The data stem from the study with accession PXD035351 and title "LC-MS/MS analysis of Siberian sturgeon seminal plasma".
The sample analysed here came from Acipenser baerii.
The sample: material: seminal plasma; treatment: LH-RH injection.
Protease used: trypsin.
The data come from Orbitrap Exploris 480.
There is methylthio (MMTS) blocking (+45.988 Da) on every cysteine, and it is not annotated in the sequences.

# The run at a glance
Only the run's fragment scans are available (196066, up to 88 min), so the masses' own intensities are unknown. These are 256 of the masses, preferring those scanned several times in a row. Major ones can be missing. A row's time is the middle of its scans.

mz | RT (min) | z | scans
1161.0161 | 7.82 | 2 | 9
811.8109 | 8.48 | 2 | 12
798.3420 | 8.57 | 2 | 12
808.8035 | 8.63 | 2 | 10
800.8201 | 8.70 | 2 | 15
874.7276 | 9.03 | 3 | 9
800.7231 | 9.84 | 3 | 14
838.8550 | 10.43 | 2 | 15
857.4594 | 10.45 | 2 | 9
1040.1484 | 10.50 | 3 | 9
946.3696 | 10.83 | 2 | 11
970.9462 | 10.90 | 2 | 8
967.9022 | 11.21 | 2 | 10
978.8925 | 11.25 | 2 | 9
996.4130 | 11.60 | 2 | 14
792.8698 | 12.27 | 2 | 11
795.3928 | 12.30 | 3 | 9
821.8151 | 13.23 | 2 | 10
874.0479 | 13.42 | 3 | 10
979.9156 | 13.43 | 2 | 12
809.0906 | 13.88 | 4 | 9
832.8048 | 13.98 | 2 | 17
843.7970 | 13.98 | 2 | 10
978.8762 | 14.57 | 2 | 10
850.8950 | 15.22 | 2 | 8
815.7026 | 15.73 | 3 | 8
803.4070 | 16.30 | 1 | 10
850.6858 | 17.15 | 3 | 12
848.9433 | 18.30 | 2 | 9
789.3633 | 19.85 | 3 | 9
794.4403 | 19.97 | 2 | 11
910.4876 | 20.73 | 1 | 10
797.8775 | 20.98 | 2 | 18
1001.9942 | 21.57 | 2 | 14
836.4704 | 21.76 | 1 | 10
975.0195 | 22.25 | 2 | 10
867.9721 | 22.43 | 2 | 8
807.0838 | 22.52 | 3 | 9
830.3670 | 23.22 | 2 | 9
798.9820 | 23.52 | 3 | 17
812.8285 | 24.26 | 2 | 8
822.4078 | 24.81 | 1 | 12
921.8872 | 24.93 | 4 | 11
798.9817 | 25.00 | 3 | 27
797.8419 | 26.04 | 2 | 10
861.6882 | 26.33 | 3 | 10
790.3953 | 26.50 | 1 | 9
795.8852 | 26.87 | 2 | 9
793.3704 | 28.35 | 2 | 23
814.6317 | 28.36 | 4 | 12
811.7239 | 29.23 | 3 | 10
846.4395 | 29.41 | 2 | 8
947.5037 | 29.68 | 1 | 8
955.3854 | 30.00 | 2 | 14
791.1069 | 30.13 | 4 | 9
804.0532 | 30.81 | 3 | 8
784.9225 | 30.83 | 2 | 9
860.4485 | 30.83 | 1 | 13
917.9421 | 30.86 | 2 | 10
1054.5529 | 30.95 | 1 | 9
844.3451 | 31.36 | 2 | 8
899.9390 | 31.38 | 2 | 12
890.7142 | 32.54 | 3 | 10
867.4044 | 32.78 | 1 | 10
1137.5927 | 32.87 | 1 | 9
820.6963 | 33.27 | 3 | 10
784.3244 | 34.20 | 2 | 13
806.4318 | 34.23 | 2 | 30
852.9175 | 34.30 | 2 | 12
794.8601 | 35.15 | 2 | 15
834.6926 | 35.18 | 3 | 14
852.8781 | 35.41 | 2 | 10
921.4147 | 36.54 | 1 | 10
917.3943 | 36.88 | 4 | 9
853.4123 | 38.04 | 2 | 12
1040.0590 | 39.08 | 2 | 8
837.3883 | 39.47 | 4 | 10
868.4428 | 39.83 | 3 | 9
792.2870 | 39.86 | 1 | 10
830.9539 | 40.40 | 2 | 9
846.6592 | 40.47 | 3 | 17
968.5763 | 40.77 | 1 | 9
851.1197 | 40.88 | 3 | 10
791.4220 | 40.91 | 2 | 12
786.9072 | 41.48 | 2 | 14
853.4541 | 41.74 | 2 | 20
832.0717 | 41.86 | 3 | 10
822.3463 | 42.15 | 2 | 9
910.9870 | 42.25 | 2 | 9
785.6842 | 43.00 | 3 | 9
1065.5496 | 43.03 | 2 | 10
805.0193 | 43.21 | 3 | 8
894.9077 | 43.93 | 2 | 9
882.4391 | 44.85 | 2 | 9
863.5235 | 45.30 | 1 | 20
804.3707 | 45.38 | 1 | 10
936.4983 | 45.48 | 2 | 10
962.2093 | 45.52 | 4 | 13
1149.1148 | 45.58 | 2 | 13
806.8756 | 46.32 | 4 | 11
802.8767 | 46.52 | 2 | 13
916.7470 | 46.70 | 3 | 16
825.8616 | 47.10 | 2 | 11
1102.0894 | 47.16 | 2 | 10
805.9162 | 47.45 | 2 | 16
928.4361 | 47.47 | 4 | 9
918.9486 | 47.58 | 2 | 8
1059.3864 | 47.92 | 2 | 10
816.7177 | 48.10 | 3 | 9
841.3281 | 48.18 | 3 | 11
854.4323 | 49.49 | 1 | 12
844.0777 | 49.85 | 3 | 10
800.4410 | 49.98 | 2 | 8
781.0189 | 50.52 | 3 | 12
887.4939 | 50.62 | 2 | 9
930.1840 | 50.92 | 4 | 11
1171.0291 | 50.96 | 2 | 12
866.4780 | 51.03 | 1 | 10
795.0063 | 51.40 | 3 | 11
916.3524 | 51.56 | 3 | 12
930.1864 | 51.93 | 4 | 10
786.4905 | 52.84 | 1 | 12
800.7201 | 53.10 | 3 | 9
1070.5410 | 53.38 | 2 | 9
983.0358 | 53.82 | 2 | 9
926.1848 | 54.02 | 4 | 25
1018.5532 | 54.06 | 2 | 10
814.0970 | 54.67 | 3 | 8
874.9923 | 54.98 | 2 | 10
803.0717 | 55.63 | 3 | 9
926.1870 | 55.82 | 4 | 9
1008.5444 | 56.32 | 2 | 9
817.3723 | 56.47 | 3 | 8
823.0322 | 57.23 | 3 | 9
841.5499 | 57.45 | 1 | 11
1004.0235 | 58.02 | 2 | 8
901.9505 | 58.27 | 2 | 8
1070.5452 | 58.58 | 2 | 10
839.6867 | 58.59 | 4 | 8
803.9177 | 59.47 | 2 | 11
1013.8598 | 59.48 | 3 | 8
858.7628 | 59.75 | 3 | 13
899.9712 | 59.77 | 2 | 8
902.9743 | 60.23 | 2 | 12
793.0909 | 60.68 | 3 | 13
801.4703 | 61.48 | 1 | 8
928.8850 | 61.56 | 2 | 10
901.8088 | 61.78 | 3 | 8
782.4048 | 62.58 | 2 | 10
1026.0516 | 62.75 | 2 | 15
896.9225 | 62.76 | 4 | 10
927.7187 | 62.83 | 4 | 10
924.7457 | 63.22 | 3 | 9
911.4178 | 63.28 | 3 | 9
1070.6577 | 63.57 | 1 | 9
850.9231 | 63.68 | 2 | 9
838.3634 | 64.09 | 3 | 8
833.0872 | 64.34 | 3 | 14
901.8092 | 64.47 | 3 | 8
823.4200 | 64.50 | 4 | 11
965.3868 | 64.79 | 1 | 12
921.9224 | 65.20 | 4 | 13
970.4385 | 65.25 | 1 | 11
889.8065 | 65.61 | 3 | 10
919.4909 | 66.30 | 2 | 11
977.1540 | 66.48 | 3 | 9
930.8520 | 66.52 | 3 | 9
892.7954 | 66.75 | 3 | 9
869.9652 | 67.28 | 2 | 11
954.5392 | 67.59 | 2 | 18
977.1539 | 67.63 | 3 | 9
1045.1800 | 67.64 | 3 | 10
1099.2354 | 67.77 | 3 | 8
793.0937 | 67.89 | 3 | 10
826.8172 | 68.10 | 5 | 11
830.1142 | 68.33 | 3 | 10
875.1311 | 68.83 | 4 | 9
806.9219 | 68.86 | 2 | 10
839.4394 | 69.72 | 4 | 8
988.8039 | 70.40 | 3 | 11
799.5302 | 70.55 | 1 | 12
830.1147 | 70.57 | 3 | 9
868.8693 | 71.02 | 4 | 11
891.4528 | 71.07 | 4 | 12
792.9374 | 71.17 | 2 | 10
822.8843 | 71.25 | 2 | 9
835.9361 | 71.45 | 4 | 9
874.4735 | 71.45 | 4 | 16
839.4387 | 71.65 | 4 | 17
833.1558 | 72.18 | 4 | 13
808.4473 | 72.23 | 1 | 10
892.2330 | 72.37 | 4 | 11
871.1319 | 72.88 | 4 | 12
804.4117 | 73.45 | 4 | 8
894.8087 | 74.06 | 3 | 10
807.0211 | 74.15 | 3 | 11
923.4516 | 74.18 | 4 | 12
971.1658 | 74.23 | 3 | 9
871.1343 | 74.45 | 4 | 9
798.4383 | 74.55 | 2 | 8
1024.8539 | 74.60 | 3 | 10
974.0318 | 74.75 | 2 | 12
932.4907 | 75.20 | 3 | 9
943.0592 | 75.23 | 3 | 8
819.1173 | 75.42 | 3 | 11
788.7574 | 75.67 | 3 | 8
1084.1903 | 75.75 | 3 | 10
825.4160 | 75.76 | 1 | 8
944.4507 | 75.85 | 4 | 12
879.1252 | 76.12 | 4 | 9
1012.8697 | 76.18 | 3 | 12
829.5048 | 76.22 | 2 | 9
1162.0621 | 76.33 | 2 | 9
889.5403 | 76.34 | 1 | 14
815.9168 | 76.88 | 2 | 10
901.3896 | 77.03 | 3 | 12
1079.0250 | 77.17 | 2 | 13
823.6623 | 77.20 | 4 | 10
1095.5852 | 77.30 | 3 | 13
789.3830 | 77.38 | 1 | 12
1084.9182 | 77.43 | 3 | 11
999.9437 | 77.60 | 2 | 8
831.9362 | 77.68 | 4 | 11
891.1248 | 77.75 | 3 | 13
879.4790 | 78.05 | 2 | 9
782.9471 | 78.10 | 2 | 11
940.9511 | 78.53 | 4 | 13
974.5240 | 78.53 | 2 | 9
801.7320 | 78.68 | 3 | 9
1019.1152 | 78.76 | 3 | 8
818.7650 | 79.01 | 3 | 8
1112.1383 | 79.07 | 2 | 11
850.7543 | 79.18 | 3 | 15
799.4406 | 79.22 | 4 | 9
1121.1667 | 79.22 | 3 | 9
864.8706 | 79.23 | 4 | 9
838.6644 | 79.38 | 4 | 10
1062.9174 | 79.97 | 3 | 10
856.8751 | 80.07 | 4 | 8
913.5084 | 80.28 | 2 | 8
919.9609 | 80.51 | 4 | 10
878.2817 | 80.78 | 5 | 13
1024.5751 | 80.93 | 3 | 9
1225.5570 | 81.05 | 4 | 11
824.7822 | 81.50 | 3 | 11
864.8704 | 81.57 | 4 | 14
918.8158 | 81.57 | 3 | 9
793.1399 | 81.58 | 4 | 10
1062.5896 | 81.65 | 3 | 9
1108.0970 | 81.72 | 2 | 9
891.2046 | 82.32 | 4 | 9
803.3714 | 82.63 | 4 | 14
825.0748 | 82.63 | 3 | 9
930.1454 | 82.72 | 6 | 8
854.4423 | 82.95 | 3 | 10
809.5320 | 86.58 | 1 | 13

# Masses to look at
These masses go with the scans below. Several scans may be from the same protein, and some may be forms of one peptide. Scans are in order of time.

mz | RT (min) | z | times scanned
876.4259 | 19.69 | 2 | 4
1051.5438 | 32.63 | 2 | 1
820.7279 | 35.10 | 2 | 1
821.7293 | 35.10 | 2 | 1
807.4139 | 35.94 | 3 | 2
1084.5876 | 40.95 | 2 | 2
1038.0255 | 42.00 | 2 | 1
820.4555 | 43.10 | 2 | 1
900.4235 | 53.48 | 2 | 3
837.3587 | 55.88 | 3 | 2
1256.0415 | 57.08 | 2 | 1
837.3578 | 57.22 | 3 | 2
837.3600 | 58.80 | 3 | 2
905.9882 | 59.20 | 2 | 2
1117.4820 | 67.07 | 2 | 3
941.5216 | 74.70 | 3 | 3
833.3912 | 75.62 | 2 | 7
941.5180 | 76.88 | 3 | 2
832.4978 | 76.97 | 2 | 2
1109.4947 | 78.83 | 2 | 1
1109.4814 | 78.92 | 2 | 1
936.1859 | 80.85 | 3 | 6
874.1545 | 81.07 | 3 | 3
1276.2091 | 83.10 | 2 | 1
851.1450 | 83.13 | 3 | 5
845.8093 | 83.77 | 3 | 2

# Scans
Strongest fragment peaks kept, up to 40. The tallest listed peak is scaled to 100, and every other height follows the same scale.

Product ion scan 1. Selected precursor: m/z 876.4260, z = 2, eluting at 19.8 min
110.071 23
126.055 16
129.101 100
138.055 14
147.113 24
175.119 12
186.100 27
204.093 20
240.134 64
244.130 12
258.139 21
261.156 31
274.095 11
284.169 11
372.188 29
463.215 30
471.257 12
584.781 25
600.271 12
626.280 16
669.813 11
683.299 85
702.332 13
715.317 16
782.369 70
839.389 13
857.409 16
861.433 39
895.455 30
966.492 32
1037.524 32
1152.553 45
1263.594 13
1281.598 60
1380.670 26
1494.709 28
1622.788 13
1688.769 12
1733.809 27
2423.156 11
Explained peaks:
129.101  y1-H2O
147.113  y1
240.134  b2-H2O
244.130  y2-NH3
261.156  y2
372.188  b3
463.215  y4
471.257  b4
626.280  y5
683.299  y6
782.369  y7
839.389  b8-H2O
857.409  b8
895.455  y8
966.492  y9
1037.524  y10
1152.553  y11
1263.594  y12-H2O
1281.598  y12
1380.670  y13
1494.709  y14
1622.788  y15
Best hit: EKNVEDAAIVGYSDNK, almost certain
Source protein: Profilin (EOD39_15266, A0A662YJS3, Acipenser ruthenus)

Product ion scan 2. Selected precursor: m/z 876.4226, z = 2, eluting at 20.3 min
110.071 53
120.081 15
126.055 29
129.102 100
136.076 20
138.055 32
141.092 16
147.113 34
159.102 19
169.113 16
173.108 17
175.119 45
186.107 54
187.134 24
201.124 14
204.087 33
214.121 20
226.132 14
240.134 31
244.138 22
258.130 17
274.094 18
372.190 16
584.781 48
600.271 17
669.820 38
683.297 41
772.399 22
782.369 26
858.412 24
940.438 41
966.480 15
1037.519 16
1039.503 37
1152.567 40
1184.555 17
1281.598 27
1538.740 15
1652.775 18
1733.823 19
The same precursor as scan 1. Recurring here: that scan's b3, y1, y6, y7, y9, y10, y11 and y12.
Explained peaks:
129.102  y1-H2O
136.076  Y immonium
147.113  y1
240.134  b2-H2O
372.190  b3
683.297  y6
782.369  y7
966.480  y9
1037.519  y10
1152.567  y11
1281.598  y12
Best hit: EKNVEDAAIVGYSDNK, almost certain
Source protein: Profilin (EOD39_15266, A0A662YJS3, Acipenser ruthenus)

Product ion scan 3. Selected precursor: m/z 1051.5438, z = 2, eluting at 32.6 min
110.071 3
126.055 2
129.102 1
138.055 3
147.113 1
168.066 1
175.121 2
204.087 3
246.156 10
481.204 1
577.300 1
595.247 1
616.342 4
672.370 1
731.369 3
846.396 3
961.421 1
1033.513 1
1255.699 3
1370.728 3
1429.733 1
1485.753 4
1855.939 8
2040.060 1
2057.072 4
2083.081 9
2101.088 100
Explained peaks:
175.121  y1
246.156  y2
616.342  y6
672.370  b6
731.369  y7
846.396  y8
961.421  y9
1255.699  b11
1370.728  b12
1429.733  y13
1485.753  b13
1855.939  b17
2101.088  precursor
Best hit: TSVIRDNLLKDDDAALDAR isolated at M+1, highly likely
Source protein: a variant or close relative of Profilin (EOD39_15266, A0A662YJS3, Acipenser ruthenus)

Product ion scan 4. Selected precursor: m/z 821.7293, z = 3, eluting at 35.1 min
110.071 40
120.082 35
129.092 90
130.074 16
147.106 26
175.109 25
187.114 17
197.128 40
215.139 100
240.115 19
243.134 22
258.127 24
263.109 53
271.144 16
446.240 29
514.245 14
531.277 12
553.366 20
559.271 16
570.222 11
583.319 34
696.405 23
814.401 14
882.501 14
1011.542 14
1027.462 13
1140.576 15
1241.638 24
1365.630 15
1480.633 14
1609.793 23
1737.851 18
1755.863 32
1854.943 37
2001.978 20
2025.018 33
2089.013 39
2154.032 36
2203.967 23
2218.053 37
Explained peaks:
110.071  H immonium
215.139  a2
243.134  b2
583.319  y5
696.405  y6
882.501  y8
1011.542  y9
1027.462  b9-CH4SO
1140.576  y10
1241.638  y11
1609.793  y14-NH3
1737.851  y15-H2O
1755.863  y15
1854.943  y16
2001.978  y17
2025.018  y18-CH4SO
2089.013  y18
2218.053  y19
Best hit: EIESM(ox)VEQEKTEESVIHAVEK isolated at M+3, about even; alternatively EIESM(ox)VEQ(deam)EKTEESVIHAVEK isolated at M+2, about even
Source protein: Pulmonary surfactant-associated protein B (EOD39_0877, A0A444UKV7, Acipenser ruthenus)

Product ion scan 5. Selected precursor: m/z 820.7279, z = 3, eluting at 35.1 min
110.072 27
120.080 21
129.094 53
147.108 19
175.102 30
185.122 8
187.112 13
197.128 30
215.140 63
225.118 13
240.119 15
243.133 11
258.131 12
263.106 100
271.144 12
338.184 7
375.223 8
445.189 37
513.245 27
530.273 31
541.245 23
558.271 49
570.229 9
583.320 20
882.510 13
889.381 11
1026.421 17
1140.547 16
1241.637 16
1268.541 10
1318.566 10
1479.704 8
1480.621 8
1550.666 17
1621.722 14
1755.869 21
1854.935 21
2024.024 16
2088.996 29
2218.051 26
Explained peaks:
110.072  H immonium
215.140  a2
243.133  b2
375.223  y3
445.189  EESV internal
583.320  y5
882.510  y8
1241.637  y11
1755.869  y15
1854.935  y16
2088.996  y18
2218.051  y19
Best hit: EIESM(ox)VEQEKTEESVIHAVEK, highly likely
Source protein: Pulmonary surfactant-associated protein B (EOD39_0877, A0A444UKV7, Acipenser ruthenus)

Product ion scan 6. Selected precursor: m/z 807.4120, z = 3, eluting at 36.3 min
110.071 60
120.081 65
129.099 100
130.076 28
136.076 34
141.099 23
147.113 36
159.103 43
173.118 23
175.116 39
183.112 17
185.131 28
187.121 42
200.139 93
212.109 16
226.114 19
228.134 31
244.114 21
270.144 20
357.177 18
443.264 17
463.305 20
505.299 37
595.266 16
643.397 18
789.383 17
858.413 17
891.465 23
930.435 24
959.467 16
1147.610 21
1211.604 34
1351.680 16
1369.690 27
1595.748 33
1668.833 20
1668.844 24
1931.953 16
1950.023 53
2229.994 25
Explained peaks:
110.071  H immonium
136.076  Y immonium
147.113  y1
200.139  a2
228.134  b2
357.177  b3
891.465  y16 2+
959.467  b17 2+
1351.680  y12-H2O
1369.690  y12
1668.833  y15
1950.023  y18
Best hit: NIENPAIADIYTEHAHQVSVAK, highly likely
Source protein: WD repeat-containing protein 1 (EOD39_11474, A0A662YS60, Acipenser ruthenus)

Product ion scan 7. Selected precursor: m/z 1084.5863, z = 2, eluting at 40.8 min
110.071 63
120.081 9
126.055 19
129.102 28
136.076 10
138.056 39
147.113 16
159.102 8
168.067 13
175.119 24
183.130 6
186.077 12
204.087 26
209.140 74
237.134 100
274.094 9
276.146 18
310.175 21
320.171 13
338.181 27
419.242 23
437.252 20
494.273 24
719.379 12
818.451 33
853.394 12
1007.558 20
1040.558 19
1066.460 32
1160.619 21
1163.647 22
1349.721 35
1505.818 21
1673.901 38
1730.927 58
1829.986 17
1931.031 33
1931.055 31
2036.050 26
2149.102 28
Explained peaks:
110.071  H immonium
129.102  y1-H2O
136.076  Y immonium
147.113  y1
209.140  a2
237.134  b2
310.175  y2
320.171  b3-H2O
338.181  b3
419.242  b4-H2O
437.252  b4
494.273  b5
719.379  b8
818.451  b9
1007.558  y8
1160.619  b12
1163.647  y10
1349.721  y11
1505.818  y13
1673.901  y15
1730.927  y16
1829.986  y17
1931.031  y18
Best hit: HVTVGPAGVWGVNKDNLIYK isolated at M+1, almost certain
Source protein: Fish-egg lectin-like (AOXY_G27523, A0AAD8CNW0, Acipenser oxyrinchus)

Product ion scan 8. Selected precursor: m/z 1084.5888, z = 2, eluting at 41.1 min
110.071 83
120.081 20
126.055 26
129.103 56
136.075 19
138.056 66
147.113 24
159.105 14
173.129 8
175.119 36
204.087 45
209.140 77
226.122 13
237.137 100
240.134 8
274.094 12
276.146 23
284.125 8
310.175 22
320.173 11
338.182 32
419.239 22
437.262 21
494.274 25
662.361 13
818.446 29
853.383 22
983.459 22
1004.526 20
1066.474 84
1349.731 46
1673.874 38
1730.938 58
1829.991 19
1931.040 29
Explained peaks:
110.071  H immonium
129.103  y1-H2O
136.075  Y immonium
147.113  y1
209.140  a2
237.137  b2
310.175  y2
320.173  b3-H2O
338.182  b3
419.239  b4-H2O
494.274  b5
662.361  b7
818.446  b9
1004.526  b10
1349.731  y11
1673.874  y15
1730.938  y16
1829.991  y17
1931.040  y18
Best hit: HVTVGPAGVWGVNKDNLIYK isolated at M+1, highly likely
Source protein: Fish-egg lectin-like (AOXY_G27523, A0AAD8CNW0, Acipenser oxyrinchus)

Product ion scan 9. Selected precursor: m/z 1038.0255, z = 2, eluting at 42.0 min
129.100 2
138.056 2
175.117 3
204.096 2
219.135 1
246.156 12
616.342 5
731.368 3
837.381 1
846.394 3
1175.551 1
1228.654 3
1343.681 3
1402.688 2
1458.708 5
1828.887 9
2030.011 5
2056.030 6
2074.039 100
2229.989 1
Explained peaks:
175.117  y1
246.156  y2
616.342  y6
731.368  y7
846.394  y8
1175.551  y11
1228.654  b11
1343.681  b12
1402.688  y13
1458.708  b13
1828.887  b17
2074.039  precursor
Best hit: TSVIRDNLLTDDDAALDAR isolated at M+1, highly likely
Source protein: Profilin (EOD39_15266, A0A662YJS3, Acipenser ruthenus)

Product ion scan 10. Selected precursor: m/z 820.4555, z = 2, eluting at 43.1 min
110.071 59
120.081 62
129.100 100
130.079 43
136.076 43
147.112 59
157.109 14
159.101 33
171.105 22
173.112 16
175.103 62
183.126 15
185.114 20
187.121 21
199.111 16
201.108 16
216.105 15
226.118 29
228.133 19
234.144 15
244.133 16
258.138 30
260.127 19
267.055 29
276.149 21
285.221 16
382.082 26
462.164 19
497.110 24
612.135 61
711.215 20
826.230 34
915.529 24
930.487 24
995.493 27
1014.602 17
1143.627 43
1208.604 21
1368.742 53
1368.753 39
Explained peaks:
157.109  y1-H2O
915.529  y8
1014.602  y9
1143.627  y10
1368.753  y12
Best hit: AVTPQEVEVLVGKDR, more likely than not
Source protein: Profilin (EOD39_15266, A0A662YJS3, Acipenser ruthenus), if the peptide is right

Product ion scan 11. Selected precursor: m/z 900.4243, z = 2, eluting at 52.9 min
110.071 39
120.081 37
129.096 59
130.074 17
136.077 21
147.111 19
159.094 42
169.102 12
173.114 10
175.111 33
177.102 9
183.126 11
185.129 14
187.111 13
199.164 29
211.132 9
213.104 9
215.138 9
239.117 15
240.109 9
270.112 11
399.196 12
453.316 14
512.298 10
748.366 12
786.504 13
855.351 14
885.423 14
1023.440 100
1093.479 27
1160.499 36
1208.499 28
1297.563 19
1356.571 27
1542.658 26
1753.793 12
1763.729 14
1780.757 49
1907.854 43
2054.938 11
Explained peaks: no assignments
Best hit: no reliable match

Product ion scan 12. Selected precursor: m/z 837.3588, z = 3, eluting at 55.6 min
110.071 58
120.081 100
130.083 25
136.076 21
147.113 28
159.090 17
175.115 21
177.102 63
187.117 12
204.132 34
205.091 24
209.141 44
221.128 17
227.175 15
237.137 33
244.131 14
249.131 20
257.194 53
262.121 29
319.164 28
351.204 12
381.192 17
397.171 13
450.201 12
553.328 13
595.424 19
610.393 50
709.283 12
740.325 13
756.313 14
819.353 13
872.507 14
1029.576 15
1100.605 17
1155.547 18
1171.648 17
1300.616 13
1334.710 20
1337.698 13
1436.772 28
Explained peaks:
120.081  F immonium
147.113  y1
177.102  a2
204.132  y2
262.121  b3
319.164  y3
450.201  y4
756.313  y14 2+
Best hit: GFGFVTFENPDDAKDAM(ox)MAMN(deam)GK, about even; alternatively GFGFVTFENPDDAKDAMM(ox)AMN(deam)GK, less likely
Source protein: Cold-inducible RNA-binding protein B-like isoform X1 (cirbp-b, A0AAD8FXR1, Acipenser oxyrinchus), if the peptide is right

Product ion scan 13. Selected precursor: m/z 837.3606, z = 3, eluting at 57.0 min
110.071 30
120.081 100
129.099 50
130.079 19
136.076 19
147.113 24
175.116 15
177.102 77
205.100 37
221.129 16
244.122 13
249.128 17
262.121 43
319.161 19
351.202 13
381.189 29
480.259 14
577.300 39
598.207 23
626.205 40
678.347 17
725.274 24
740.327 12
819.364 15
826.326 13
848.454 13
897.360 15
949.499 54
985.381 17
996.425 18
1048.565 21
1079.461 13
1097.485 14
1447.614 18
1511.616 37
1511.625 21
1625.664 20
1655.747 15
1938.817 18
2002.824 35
Explained peaks:
120.081  F immonium
147.113  y1
177.102  a2
205.100  b2
262.121  b3
319.161  y3
985.381  y9
1447.614  y14-CH4SO
1511.616  y14
1625.664  y15
1938.817  y18-CH4SO
2002.824  y18
Best hit: GFGFVTFENPDDAKDAM(ox)MAMN(deam)GK, less likely; alternatively GFGFVTFENPDDAKDAMM(ox)AMN(deam)GK, less likely; alternatively GFGFVTFENPDDAKDAMMAM(ox)N(deam)GK, less likely
Source protein: Cold-inducible RNA-binding protein B-like isoform X1 (cirbp-b, A0AAD8FXR1, Acipenser oxyrinchus)

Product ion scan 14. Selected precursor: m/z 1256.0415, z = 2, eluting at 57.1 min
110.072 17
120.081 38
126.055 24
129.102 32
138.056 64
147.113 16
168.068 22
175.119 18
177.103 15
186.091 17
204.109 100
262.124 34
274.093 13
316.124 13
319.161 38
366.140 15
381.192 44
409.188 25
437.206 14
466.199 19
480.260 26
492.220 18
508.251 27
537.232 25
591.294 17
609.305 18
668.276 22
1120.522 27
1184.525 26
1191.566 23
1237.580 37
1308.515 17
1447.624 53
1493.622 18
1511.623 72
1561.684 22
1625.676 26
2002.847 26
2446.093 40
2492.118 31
Explained peaks:
120.081  F immonium
129.102  y1-H2O
147.113  y1
177.103  a2
319.161  y3
381.192  a4
409.188  b4
466.199  y4
480.260  a5
508.251  b5
537.232  y5
591.294  b6-H2O
609.305  b6
668.276  y6
1120.522  y11-CH4SO
1184.525  y11
1447.624  y14-CH4SO
1493.622  y14-H2O
1511.623  y14
1625.676  y15
2002.847  y18
Best hit: GFGFVTFENPDDAKDAMMAM(ox)N(deam)GK isolated at M+1, highly likely
Source protein: Cold-inducible RNA-binding protein B-like isoform X1 (cirbp-b, A0AAD8FXR1, Acipenser oxyrinchus)

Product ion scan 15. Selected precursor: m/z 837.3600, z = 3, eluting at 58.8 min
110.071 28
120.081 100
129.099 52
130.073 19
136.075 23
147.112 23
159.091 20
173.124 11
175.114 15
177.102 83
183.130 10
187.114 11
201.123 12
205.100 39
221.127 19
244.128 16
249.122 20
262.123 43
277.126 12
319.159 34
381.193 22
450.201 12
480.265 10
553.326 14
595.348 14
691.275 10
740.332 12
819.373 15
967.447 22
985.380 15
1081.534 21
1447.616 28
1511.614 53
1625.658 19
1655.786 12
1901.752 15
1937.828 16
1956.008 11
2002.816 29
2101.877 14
Explained peaks:
120.081  F immonium
147.112  y1
177.102  a2
201.123  VT internal
205.100  b2
221.127  TF-CO internal
244.128  KD internal
249.122  TF internal
262.123  b3
319.159  y3
450.201  y4
985.380  y9
1447.616  y14-CH4SO
1511.614  y14
1625.658  y15
1901.752  y17
2002.816  y18
2101.877  y19
Best hit: GFGFVTFENPDDAKDAM(ox)MAMN(deam)GK, about even; alternatively GFGFVTFENPDDAKDAMM(ox)AMN(deam)GK, about even
Source protein: Cold-inducible RNA-binding protein B-like isoform X1 (cirbp-b, A0AAD8FXR1, Acipenser oxyrinchus)

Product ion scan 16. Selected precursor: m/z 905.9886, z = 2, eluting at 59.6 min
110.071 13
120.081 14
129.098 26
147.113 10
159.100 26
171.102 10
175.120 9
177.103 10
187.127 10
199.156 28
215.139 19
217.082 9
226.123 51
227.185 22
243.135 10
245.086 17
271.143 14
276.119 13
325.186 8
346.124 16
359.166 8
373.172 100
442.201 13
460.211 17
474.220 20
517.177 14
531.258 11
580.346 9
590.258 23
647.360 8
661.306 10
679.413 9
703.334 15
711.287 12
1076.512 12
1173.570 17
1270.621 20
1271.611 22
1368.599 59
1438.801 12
Explained peaks:
276.119  y2
325.186  PGGL internal
373.172  y3
474.220  y4
531.258  b5
1438.801  b15
Best hit: SVWASKPGGLLAAVTPQE, about even
Source protein: Profilin (EOD39_15266, A0A662YJS3, Acipenser ruthenus), if the peptide is right

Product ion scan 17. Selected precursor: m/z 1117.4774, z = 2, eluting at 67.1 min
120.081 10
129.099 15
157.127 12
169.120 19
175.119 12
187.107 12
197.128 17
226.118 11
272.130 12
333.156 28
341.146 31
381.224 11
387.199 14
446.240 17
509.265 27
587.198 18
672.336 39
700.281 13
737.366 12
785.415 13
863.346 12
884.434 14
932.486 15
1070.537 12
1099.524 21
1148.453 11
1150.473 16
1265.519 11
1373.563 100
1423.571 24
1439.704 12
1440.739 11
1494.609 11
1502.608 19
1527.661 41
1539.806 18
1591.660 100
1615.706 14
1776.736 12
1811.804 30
Explained peaks:
187.107  y2-NH3
226.118  PAG internal
341.146  b4-H2O
587.198  y5
700.281  y6
863.346  y7
1150.473  y9
1423.571  y12
1494.609  y13
1527.661  y14-CH4SO
1591.660  y14
1776.736  y16
1811.804  y17-CH4SO
Best hit: DGVSVANPAGTDWTYLSM(ox)CGK, highly likely
Source protein: Fish-egg lectin-like (AOXY_G27523, A0AAD8CNW0, Acipenser oxyrinchus)

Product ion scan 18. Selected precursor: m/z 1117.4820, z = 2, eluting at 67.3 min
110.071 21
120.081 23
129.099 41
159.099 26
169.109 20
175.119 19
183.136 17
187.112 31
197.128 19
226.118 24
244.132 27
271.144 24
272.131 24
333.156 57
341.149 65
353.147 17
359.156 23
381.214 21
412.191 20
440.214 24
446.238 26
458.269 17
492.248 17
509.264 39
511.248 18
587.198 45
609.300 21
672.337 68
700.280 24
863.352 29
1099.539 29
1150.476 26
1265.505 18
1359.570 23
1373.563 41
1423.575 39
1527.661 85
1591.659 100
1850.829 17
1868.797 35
Same precursor as scan 17 and at about the same time. The peaks in common include that scan's y5, y6, y7, y9, y12 and y14.
Explained peaks:
226.118  PAG internal
244.132  a3
341.149  b4-H2O
359.156  b4
440.214  b5-H2O
511.248  b6-H2O
587.198  y5
700.280  y6
863.352  y7
1150.476  y9
1265.505  y10
1359.570  y12-CH4SO
1423.575  y12
1527.661  y14-CH4SO
1591.659  y14
Best hit: DGVSVANPAGTDWTYLSM(ox)CGK, highly likely
Source protein: Fish-egg lectin-like (AOXY_G27523, A0AAD8CNW0, Acipenser oxyrinchus)

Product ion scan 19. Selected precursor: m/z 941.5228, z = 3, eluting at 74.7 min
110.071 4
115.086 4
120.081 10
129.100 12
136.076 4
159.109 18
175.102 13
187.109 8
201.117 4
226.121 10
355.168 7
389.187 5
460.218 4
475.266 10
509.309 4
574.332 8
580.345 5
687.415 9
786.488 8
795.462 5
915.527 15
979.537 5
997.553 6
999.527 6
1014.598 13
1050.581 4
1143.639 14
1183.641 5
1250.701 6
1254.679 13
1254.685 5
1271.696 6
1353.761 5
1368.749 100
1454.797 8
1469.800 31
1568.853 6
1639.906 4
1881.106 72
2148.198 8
Explained peaks:
187.109  b2
226.121  PQ internal
389.187  b3
460.218  b4
475.266  y4
509.309  PGGLLA internal
574.332  y5
687.415  y6
786.488  y7
915.527  y8
997.553  y19 2+
999.527  b10
1014.598  y9
1143.639  y10
1183.641  b12
1254.679  y11-NH3
1254.685  b13
1271.696  y11
1353.761  b14
1368.749  y12
1454.797  b15
1469.800  y13
1568.853  y14
1639.906  y15
2148.198  y21
Best hit: SVW(ox)ASKPGGLLAAVTPQEVEVLVGKDR, highly likely
Source protein: Profilin (EOD39_15266, A0A662YJS3, Acipenser ruthenus)

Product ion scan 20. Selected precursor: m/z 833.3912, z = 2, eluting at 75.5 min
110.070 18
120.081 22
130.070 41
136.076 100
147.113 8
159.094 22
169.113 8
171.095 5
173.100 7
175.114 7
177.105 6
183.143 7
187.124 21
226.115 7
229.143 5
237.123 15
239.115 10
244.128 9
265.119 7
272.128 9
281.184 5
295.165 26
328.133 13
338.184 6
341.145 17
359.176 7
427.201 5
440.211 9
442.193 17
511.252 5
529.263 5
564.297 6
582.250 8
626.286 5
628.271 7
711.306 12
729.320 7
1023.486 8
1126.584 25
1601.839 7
Explained peaks:
136.076  Y immonium
159.094  W immonium
237.123  TY-CO internal
244.128  a3
265.119  TY internal
272.128  b3
295.165  y2
341.145  b4-H2O
440.211  b5-H2O
442.193  PAGTD internal
511.252  b6-H2O
529.263  b6
626.286  b7-NH3
628.271  PAGTDW internal
1023.486  y9
Best hit: DGVSVANPAGTDWTYL, highly likely
Source protein: Fish-egg lectin-like (AOXY_G27523, A0AAD8CNW0, Acipenser oxyrinchus)

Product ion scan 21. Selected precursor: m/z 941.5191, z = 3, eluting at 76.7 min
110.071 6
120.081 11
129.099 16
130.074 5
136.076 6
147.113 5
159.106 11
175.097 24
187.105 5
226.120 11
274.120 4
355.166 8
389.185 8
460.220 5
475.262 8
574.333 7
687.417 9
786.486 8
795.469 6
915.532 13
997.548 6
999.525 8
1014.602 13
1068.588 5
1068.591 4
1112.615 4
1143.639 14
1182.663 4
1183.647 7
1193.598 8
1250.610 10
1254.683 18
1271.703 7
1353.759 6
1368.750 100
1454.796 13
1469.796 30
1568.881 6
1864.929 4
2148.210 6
The same precursor as scan 19, but 2 min later. The peaks in common include that scan's y8, y9, y10, y11, y12, y13, y14 and y21.
Explained peaks:
187.105  b2
226.120  PQ internal
274.120  W(ox)A internal
389.185  b3
460.220  b4
475.262  y4
574.333  y5
687.417  y6
786.486  y7
915.532  y8
999.525  b10
1014.602  y9
1068.588  b21 2+
1112.615  b11
1143.639  y10
1183.647  b12
1254.683  b13
1271.703  y11
1353.759  b14
1368.750  y12
1454.796  b15
1469.796  y13
1568.881  y14
2148.210  y21
Best hit: SVW(ox)ASKPGGLLAAVTPQEVEVLVGKDR, highly likely
Source protein: Profilin (EOD39_15266, A0A662YJS3, Acipenser ruthenus)

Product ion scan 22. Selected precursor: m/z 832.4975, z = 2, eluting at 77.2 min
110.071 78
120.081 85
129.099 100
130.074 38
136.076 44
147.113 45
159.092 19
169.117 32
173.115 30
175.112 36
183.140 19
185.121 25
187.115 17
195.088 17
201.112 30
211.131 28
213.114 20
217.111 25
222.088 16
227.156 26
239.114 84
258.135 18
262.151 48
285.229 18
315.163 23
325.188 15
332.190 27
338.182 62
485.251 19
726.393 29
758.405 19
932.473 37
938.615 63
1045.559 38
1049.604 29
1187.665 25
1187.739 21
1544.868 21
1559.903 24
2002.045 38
Explained peaks: no assignments
Best hit: not identified

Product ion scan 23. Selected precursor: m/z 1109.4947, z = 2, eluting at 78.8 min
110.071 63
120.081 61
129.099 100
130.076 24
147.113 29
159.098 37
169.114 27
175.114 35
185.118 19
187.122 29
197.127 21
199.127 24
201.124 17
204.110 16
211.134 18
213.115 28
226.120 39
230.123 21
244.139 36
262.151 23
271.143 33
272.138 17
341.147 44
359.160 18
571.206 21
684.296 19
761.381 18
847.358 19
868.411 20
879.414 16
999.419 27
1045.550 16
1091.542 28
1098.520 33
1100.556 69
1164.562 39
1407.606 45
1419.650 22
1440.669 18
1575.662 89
Compared with scan 18, this peptide measures about 15.97 Da lighter. The peaks in common include scan 18's b4. Moved by the same mass: scan 18's y6 to 684.296, y7 to 847.358, y14 to 1575.662.
Explained peaks:
147.113  y1
226.120  PAG internal
341.147  b4-H2O
359.160  b4
571.206  y5
684.296  y6
847.358  y7
868.411  b10
1575.662  y14
Best hit: DGVSVANPAGTDWTYLSMCGK, highly likely
Source protein: Fish-egg lectin-like (AOXY_G27523, A0AAD8CNW0, Acipenser oxyrinchus)

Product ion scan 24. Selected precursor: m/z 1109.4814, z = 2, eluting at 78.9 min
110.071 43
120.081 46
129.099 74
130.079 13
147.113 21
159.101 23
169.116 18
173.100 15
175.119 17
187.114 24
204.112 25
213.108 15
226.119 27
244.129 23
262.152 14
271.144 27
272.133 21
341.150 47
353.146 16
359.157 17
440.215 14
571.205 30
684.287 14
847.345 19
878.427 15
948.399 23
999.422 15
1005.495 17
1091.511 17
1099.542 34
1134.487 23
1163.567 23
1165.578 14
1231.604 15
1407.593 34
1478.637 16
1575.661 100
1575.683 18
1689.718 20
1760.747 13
Same precursor as scan 23 and at about the same time. The peaks in common include that scan's b4, y1, y5, y6, y7 and y14.
Explained peaks:
147.113  y1
226.119  PAG internal
244.129  a3
341.150  b4-H2O
359.157  b4
440.215  b5-H2O
571.205  y5
684.287  y6
847.345  y7
948.399  y8
1134.487  y9
1407.593  y12
1478.637  y13
1575.661  y14
1689.718  y15
1760.747  y16
Best hit: DGVSVANPAGTDWTYLSMCGK, almost certain
Source protein: Fish-egg lectin-like (AOXY_G27523, A0AAD8CNW0, Acipenser oxyrinchus)

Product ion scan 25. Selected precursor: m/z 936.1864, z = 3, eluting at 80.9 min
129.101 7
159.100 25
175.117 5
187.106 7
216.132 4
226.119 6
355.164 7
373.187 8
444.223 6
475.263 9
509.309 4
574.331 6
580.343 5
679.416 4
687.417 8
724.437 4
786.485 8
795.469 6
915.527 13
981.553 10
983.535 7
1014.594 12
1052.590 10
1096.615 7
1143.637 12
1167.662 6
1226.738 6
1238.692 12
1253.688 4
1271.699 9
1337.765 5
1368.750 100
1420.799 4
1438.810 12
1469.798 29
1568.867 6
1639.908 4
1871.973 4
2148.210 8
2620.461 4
Relative to scan 21, the neutral mass is about 16.00 Da lighter. Shared peaks include that scan's y8, y9, y10, y11, y12, y13, y14 and y21. Moved by the same mass: scan 21's b3 to 373.187, b4 to 444.223, b10 to 983.535, b11 to 1096.615, b12 to 1167.662.
Explained peaks:
175.117  y1
187.106  b2
226.119  PQ internal
355.164  PQE internal
373.187  b3
444.223  b4
475.263  y4
509.309  PGGLLA internal
574.331  y5
687.417  y6
786.485  y7
915.527  y8
983.535  b10
1014.594  y9
1096.615  b11
1143.637  y10
1167.662  b12
1238.692  b13
1253.688  y11-H2O
1271.699  y11
1337.765  b14
1368.750  y12
1420.799  b15-H2O
1438.810  b15
1469.798  y13
1568.867  y14
1639.908  y15
2148.210  y21
2620.461  y25
Best hit: SVWASKPGGLLAAVTPQEVEVLVGKDR, almost certain
Source protein: Profilin (EOD39_15266, A0A662YJS3, Acipenser ruthenus)

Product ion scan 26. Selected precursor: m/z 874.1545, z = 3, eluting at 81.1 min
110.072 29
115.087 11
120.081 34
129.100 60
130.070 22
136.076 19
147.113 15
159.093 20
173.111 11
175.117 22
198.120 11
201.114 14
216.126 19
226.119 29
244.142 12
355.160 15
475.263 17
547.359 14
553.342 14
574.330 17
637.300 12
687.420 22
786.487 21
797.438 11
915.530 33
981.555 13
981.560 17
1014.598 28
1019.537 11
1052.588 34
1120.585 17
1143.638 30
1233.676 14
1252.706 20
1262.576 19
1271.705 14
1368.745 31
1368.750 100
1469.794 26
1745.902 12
Relative to scan 25, the neutral mass is about 186.10 Da lighter. Recurring here: that scan's y6, y7, y8, y9, y10, y11, y12 and y13. Moved by the same mass: that scan's b10 to 797.438 (b8 here), b12 to 981.555 (b10 here), b13 to 1052.588 (b11 here), b15 to 1252.706 (b13 here).
Explained peaks:
159.093  W immonium
175.117  y1
201.114  y3-NH3 2+
226.119  PQ internal
355.160  PQE internal
475.263  y4
574.330  y5
687.420  y6
786.487  y7
797.438  b8
915.530  y8
981.555  b10
1014.598  y9
1052.588  b11
1143.638  y10
1252.706  b13
1271.705  y11
1368.750  y12
1469.794  y13
Best hit: WASKPGGLLAAVTPQEVEVLVGKDR, almost certain
Source protein: Profilin (EOD39_15266, A0A662YJS3, Acipenser ruthenus)

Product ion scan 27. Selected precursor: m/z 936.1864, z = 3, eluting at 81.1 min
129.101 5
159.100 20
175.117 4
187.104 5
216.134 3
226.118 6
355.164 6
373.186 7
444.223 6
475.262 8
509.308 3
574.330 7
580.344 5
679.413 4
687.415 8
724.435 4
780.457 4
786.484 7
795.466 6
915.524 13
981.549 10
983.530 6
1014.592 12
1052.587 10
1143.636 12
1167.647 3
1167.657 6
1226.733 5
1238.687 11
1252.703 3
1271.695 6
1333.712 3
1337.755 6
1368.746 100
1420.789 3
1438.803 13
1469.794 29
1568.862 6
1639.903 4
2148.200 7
The same precursor as scan 25 and at about the same time. Shared peaks include scan 25's y9, y10, y11, y12, y13, y14, y15 and y21.
Explained peaks:
175.117  y1
216.134  SK internal
226.118  PQ internal
373.186  b3
444.223  b4
475.262  y4
509.308  PGGLLA internal
574.330  y5
687.415  y6
786.484  y7
915.524  y8
983.530  b10
1014.592  y9
1143.636  y10
1167.657  b12
1238.687  b13
1271.695  y11
1337.755  b14
1368.746  y12
1420.789  b15-H2O
1438.803  b15
1469.794  y13
1568.862  y14
1639.903  y15
2148.200  y21
Best hit: SVWASKPGGLLAAVTPQEVEVLVGKDR, almost certain
Source protein: Profilin (EOD39_15266, A0A662YJS3, Acipenser ruthenus)

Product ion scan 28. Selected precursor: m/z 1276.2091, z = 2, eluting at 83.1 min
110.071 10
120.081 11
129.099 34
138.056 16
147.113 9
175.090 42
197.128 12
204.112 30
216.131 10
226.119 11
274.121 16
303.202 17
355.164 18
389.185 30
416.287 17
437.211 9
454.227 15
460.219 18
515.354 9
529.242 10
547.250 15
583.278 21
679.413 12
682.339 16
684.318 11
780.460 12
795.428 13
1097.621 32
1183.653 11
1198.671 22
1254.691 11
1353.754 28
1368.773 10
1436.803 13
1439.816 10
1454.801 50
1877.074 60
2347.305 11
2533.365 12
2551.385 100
Relative to scan 21, the neutral mass is about 271.13 Da lighter. Recurring here: that scan's b3, b4, b12, b13, b14 and b15. Moved by the same mass: scan 21's y5 to 303.202 (y3 here), y6 to 416.287 (y4 here), y7 to 515.354 (y5 here), y12 to 1097.621 (y10 here), y13 to 1198.671 (y11 here).
Explained peaks:
147.113  y1
226.119  PQ internal
274.121  W(ox)A internal
303.202  y3
355.164  PQE internal
389.185  b3
416.287  y4
454.227  PQEV internal
460.219  b4
515.354  y5
529.242  b5-H2O
547.250  b5
682.339  PQEVEV internal
1097.621  y10
1183.653  b12
1198.671  y11
1254.691  b13
1353.754  b14
1368.773  y13
1439.816  y14
1454.801  b15
1877.074  y19
2347.305  y23-H2O
Best hit: SVW(ox)ASKPGGLLAAVTPQEVEVLVGK, more likely than not
Source protein: Profilin (EOD39_15266, A0A662YJS3, Acipenser ruthenus), if the peptide is right

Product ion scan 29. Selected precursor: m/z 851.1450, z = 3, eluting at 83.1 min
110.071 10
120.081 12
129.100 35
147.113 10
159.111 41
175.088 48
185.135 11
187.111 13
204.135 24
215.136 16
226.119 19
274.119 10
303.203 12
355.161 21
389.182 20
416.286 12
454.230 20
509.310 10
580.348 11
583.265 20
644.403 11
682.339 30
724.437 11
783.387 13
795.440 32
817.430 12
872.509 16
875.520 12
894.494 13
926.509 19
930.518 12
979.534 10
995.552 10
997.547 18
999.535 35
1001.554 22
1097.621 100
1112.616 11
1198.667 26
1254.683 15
Compared with scan 21, the neutral mass is about 271.12 Da lighter. Shared peaks include that scan's b2, b3, b10, b11 and b13. Shifted by that mass: scan 21's y4 to 204.135 (y2 here), y5 to 303.203 (y3 here), y6 to 416.286 (y4 here), y8 to 644.403 (y6 here), y10 to 872.509 (y8 here).
Explained peaks:
147.113  y1
159.111  a2
187.111  b2
204.135  y2
226.119  PQ internal
274.119  W(ox)A internal
303.203  y3
355.161  PQE internal
389.182  b3
416.286  y4
454.230  PQEV internal
509.310  PGGLLA internal
644.403  y6
682.339  PQEVEV internal
872.509  y8
930.518  y19-NH3 2+
999.535  b10
1097.621  y10
1112.616  b11
1198.667  y11
1254.683  b13
Best hit: SVW(ox)ASKPGGLLAAVTPQEVEVLVGK, more likely than not; alternatively SVWASKP(ox)GGLLAAVTPQEVEVLVGK, less likely
Source protein: Profilin (EOD39_15266, A0A662YJS3, Acipenser ruthenus), if the peptide is right

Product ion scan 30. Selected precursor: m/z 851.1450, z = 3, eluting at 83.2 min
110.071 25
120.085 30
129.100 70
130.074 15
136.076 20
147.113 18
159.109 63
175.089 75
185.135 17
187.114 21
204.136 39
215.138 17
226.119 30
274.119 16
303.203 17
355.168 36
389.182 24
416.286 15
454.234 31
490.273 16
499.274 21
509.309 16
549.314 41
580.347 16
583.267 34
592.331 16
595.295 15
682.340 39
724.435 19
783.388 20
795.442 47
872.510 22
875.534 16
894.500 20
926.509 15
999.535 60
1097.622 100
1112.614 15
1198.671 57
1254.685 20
Compared with scan 21, the neutral mass is about 271.12 Da lighter. The peaks in common include scan 21's b3, b10, b11 and b13. Shifted by that mass: scan 21's y4 to 204.136 (y2 here), y5 to 303.203 (y3 here), y6 to 416.286 (y4 here), y10 to 872.510 (y8 here), y12 to 1097.622 (y10 here).
Explained peaks:
147.113  y1
204.136  y2
303.203  y3
389.182  b3
416.286  y4
454.234  PQEV internal
509.309  PGGLLA internal
549.314  y10 2+
592.331  b12 2+
682.340  PQEVEV internal
872.510  y8
999.535  b10
1097.622  y10
1112.614  b11
1198.671  y11
1254.685  b13
Best hit: SVW(ox)ASKPGGLLAAVTPQEVEVLVGK, more likely than not; alternatively SVWASKP(ox)GGLLAAVTPQEVEVLVGK, less likely
Source protein: Profilin (EOD39_15266, A0A662YJS3, Acipenser ruthenus), if the peptide is right

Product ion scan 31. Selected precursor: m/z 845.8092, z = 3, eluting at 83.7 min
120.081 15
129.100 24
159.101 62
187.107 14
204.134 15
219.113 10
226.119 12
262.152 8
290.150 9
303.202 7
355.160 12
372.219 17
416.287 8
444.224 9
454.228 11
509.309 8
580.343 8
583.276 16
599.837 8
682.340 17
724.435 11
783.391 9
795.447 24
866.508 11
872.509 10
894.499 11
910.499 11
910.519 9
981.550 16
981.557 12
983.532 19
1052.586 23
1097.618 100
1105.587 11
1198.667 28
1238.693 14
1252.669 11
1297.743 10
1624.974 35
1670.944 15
Compared with scan 25, this peptide measures about 271.13 Da lighter. The peaks in common include that scan's b2, b4, b10 and b13. Shifted by that mass: that scan's y4 to 204.134 (y2 here), y5 to 303.202 (y3 here), y6 to 416.287 (y4 here), y10 to 872.509 (y8 here), y12 to 1097.618 (y10 here).
Explained peaks:
187.107  b2
204.134  y2
303.202  y3
355.160  PQE internal
416.287  y4
444.224  b4
454.228  PQEV internal
509.309  PGGLLA internal
583.276  PQEVE internal
599.837  y11 2+
682.340  PQEVEV internal
872.509  y8
983.532  b10
1097.618  y10
1198.667  y11
1238.693  b13
1297.743  y12
Best hit: SVWASKPGGLLAAVTPQEVEVLVGK, highly likely
Source protein: Profilin (EOD39_15266, A0A662YJS3, Acipenser ruthenus)

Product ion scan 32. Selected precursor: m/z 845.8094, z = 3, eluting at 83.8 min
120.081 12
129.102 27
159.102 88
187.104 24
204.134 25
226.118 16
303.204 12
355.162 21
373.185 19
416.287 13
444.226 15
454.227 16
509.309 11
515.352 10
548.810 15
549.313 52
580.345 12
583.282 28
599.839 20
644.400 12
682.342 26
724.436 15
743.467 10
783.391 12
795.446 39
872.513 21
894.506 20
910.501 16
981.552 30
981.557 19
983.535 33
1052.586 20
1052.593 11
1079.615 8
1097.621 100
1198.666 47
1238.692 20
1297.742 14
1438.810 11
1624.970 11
The same precursor as scan 31 and at about the same time. Shared peaks include scan 31's y2, y3, y4, y8, y10, y11, y11 2+ and y12.
Explained peaks:
129.102  y1-H2O
187.104  b2
204.134  y2
226.118  PQ internal
303.204  y3
355.162  PQE internal
373.185  b3
416.287  y4
444.226  b4
454.227  PQEV internal
509.309  PGGLLA internal
515.352  y5
548.810  b11 2+
549.313  y10 2+
599.839  y11 2+
644.400  y6
682.342  PQEVEV internal
743.467  y7
872.513  y8
983.535  b10
1079.615  y10-H2O
1097.621  y10
1198.666  y11
1238.692  b13
1297.742  y12
1438.810  b15
Best hit: SVWASKPGGLLAAVTPQEVEVLVGK, almost certain
Source protein: Profilin (EOD39_15266, A0A662YJS3, Acipenser ruthenus)

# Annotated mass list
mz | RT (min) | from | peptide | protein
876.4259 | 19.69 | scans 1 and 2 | EKNVEDAAIVGYSDNK | Profilin (A0A662YJS3)
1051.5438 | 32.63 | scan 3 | TSVIRDNLLKDDDAALDAR isolated at M+1 | a variant or close relative of Profilin (A0A662YJS3)
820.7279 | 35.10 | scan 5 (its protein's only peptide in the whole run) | EIESM(ox)VEQEKTEESVIHAVEK | Pulmonary surfactant-associated protein B (A0A444UKV7) (rests on one peptide)
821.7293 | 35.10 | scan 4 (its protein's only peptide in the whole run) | EIESM(ox)VEQEKTEESVIHAVEK isolated at M+3 (uncertain) | Pulmonary surfactant-associated protein B (A0A444UKV7) (rests on one peptide)
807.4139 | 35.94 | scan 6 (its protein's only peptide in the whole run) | NIENPAIADIYTEHAHQVSVAK | WD repeat-containing protein 1 (A0A662YS60) (rests on one peptide)
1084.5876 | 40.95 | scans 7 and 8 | HVTVGPAGVWGVNKDNLIYK isolated at M+1 | Fish-egg lectin-like (A0AAD8CNW0)
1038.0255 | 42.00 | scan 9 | TSVIRDNLLTDDDAALDAR isolated at M+1 | Profilin (A0A662YJS3)
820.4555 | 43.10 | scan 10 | AVTPQEVEVLVGKDR (uncertain) | Profilin (A0A662YJS3), if the peptide is right
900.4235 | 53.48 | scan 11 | unlabelled | -
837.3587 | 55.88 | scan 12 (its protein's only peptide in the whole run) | GFGFVTFENPDDAKDAM(ox)MAMN(deam)GK (only a guess) | cirbp-b, if the peptide is right (rests on one peptide)
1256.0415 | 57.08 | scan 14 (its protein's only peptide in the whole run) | GFGFVTFENPDDAKDAMMAM(ox)N(deam)GK isolated at M+1 | cirbp-b (rests on one peptide)
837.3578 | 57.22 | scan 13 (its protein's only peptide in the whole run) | GFGFVTFENPDDAKDAM(ox)MAMN(deam)GK (site uncertain) | cirbp-b (rests on one peptide)
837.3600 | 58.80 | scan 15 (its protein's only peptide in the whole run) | GFGFVTFENPDDAKDAM(ox)MAMN(deam)GK (site uncertain) | cirbp-b (rests on one peptide)
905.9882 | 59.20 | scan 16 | SVWASKPGGLLAAVTPQE (uncertain) | Profilin (A0A662YJS3), if the peptide is right
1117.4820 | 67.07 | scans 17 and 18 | DGVSVANPAGTDWTYLSM(ox)CGK | Fish-egg lectin-like (A0AAD8CNW0)
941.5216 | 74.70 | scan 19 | SVW(ox)ASKPGGLLAAVTPQEVEVLVGKDR | Profilin (A0A662YJS3)
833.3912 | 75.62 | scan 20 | DGVSVANPAGTDWTYL | Fish-egg lectin-like (A0AAD8CNW0)
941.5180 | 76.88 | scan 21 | SVW(ox)ASKPGGLLAAVTPQEVEVLVGKDR | Profilin (A0A662YJS3)
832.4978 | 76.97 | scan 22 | unlabelled | -
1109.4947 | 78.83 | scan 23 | DGVSVANPAGTDWTYLSMCGK | Fish-egg lectin-like (A0AAD8CNW0)
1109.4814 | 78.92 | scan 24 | DGVSVANPAGTDWTYLSMCGK | Fish-egg lectin-like (A0AAD8CNW0)
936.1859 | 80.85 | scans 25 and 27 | SVWASKPGGLLAAVTPQEVEVLVGKDR | Profilin (A0A662YJS3)
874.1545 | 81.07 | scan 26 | WASKPGGLLAAVTPQEVEVLVGKDR | Profilin (A0A662YJS3)
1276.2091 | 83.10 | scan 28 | SVW(ox)ASKPGGLLAAVTPQEVEVLVGK (uncertain) | Profilin (A0A662YJS3), if the peptide is right
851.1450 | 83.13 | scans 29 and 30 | SVW(ox)ASKPGGLLAAVTPQEVEVLVGK (uncertain) | Profilin (A0A662YJS3), if the peptide is right
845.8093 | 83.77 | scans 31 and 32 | SVWASKPGGLLAAVTPQEVEVLVGK | Profilin (A0A662YJS3)

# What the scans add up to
- Scans 1, 2, 3, 9, 19, 21, 25, 26, 27, 31 and 32: 6 peptides of Profilin (EOD39_15266, A0A662YJS3, Acipenser ruthenus) or of its close relatives. Scans 10, 16, 28, 29 and 30 may belong here too.
- Scans 7, 8, 17, 18, 20, 23 and 24: 3 peptides of Fish-egg lectin-like (AOXY_G27523, A0AAD8CNW0, Acipenser oxyrinchus). These scans cover residues 63-82 and 209-229 of its 253 residues.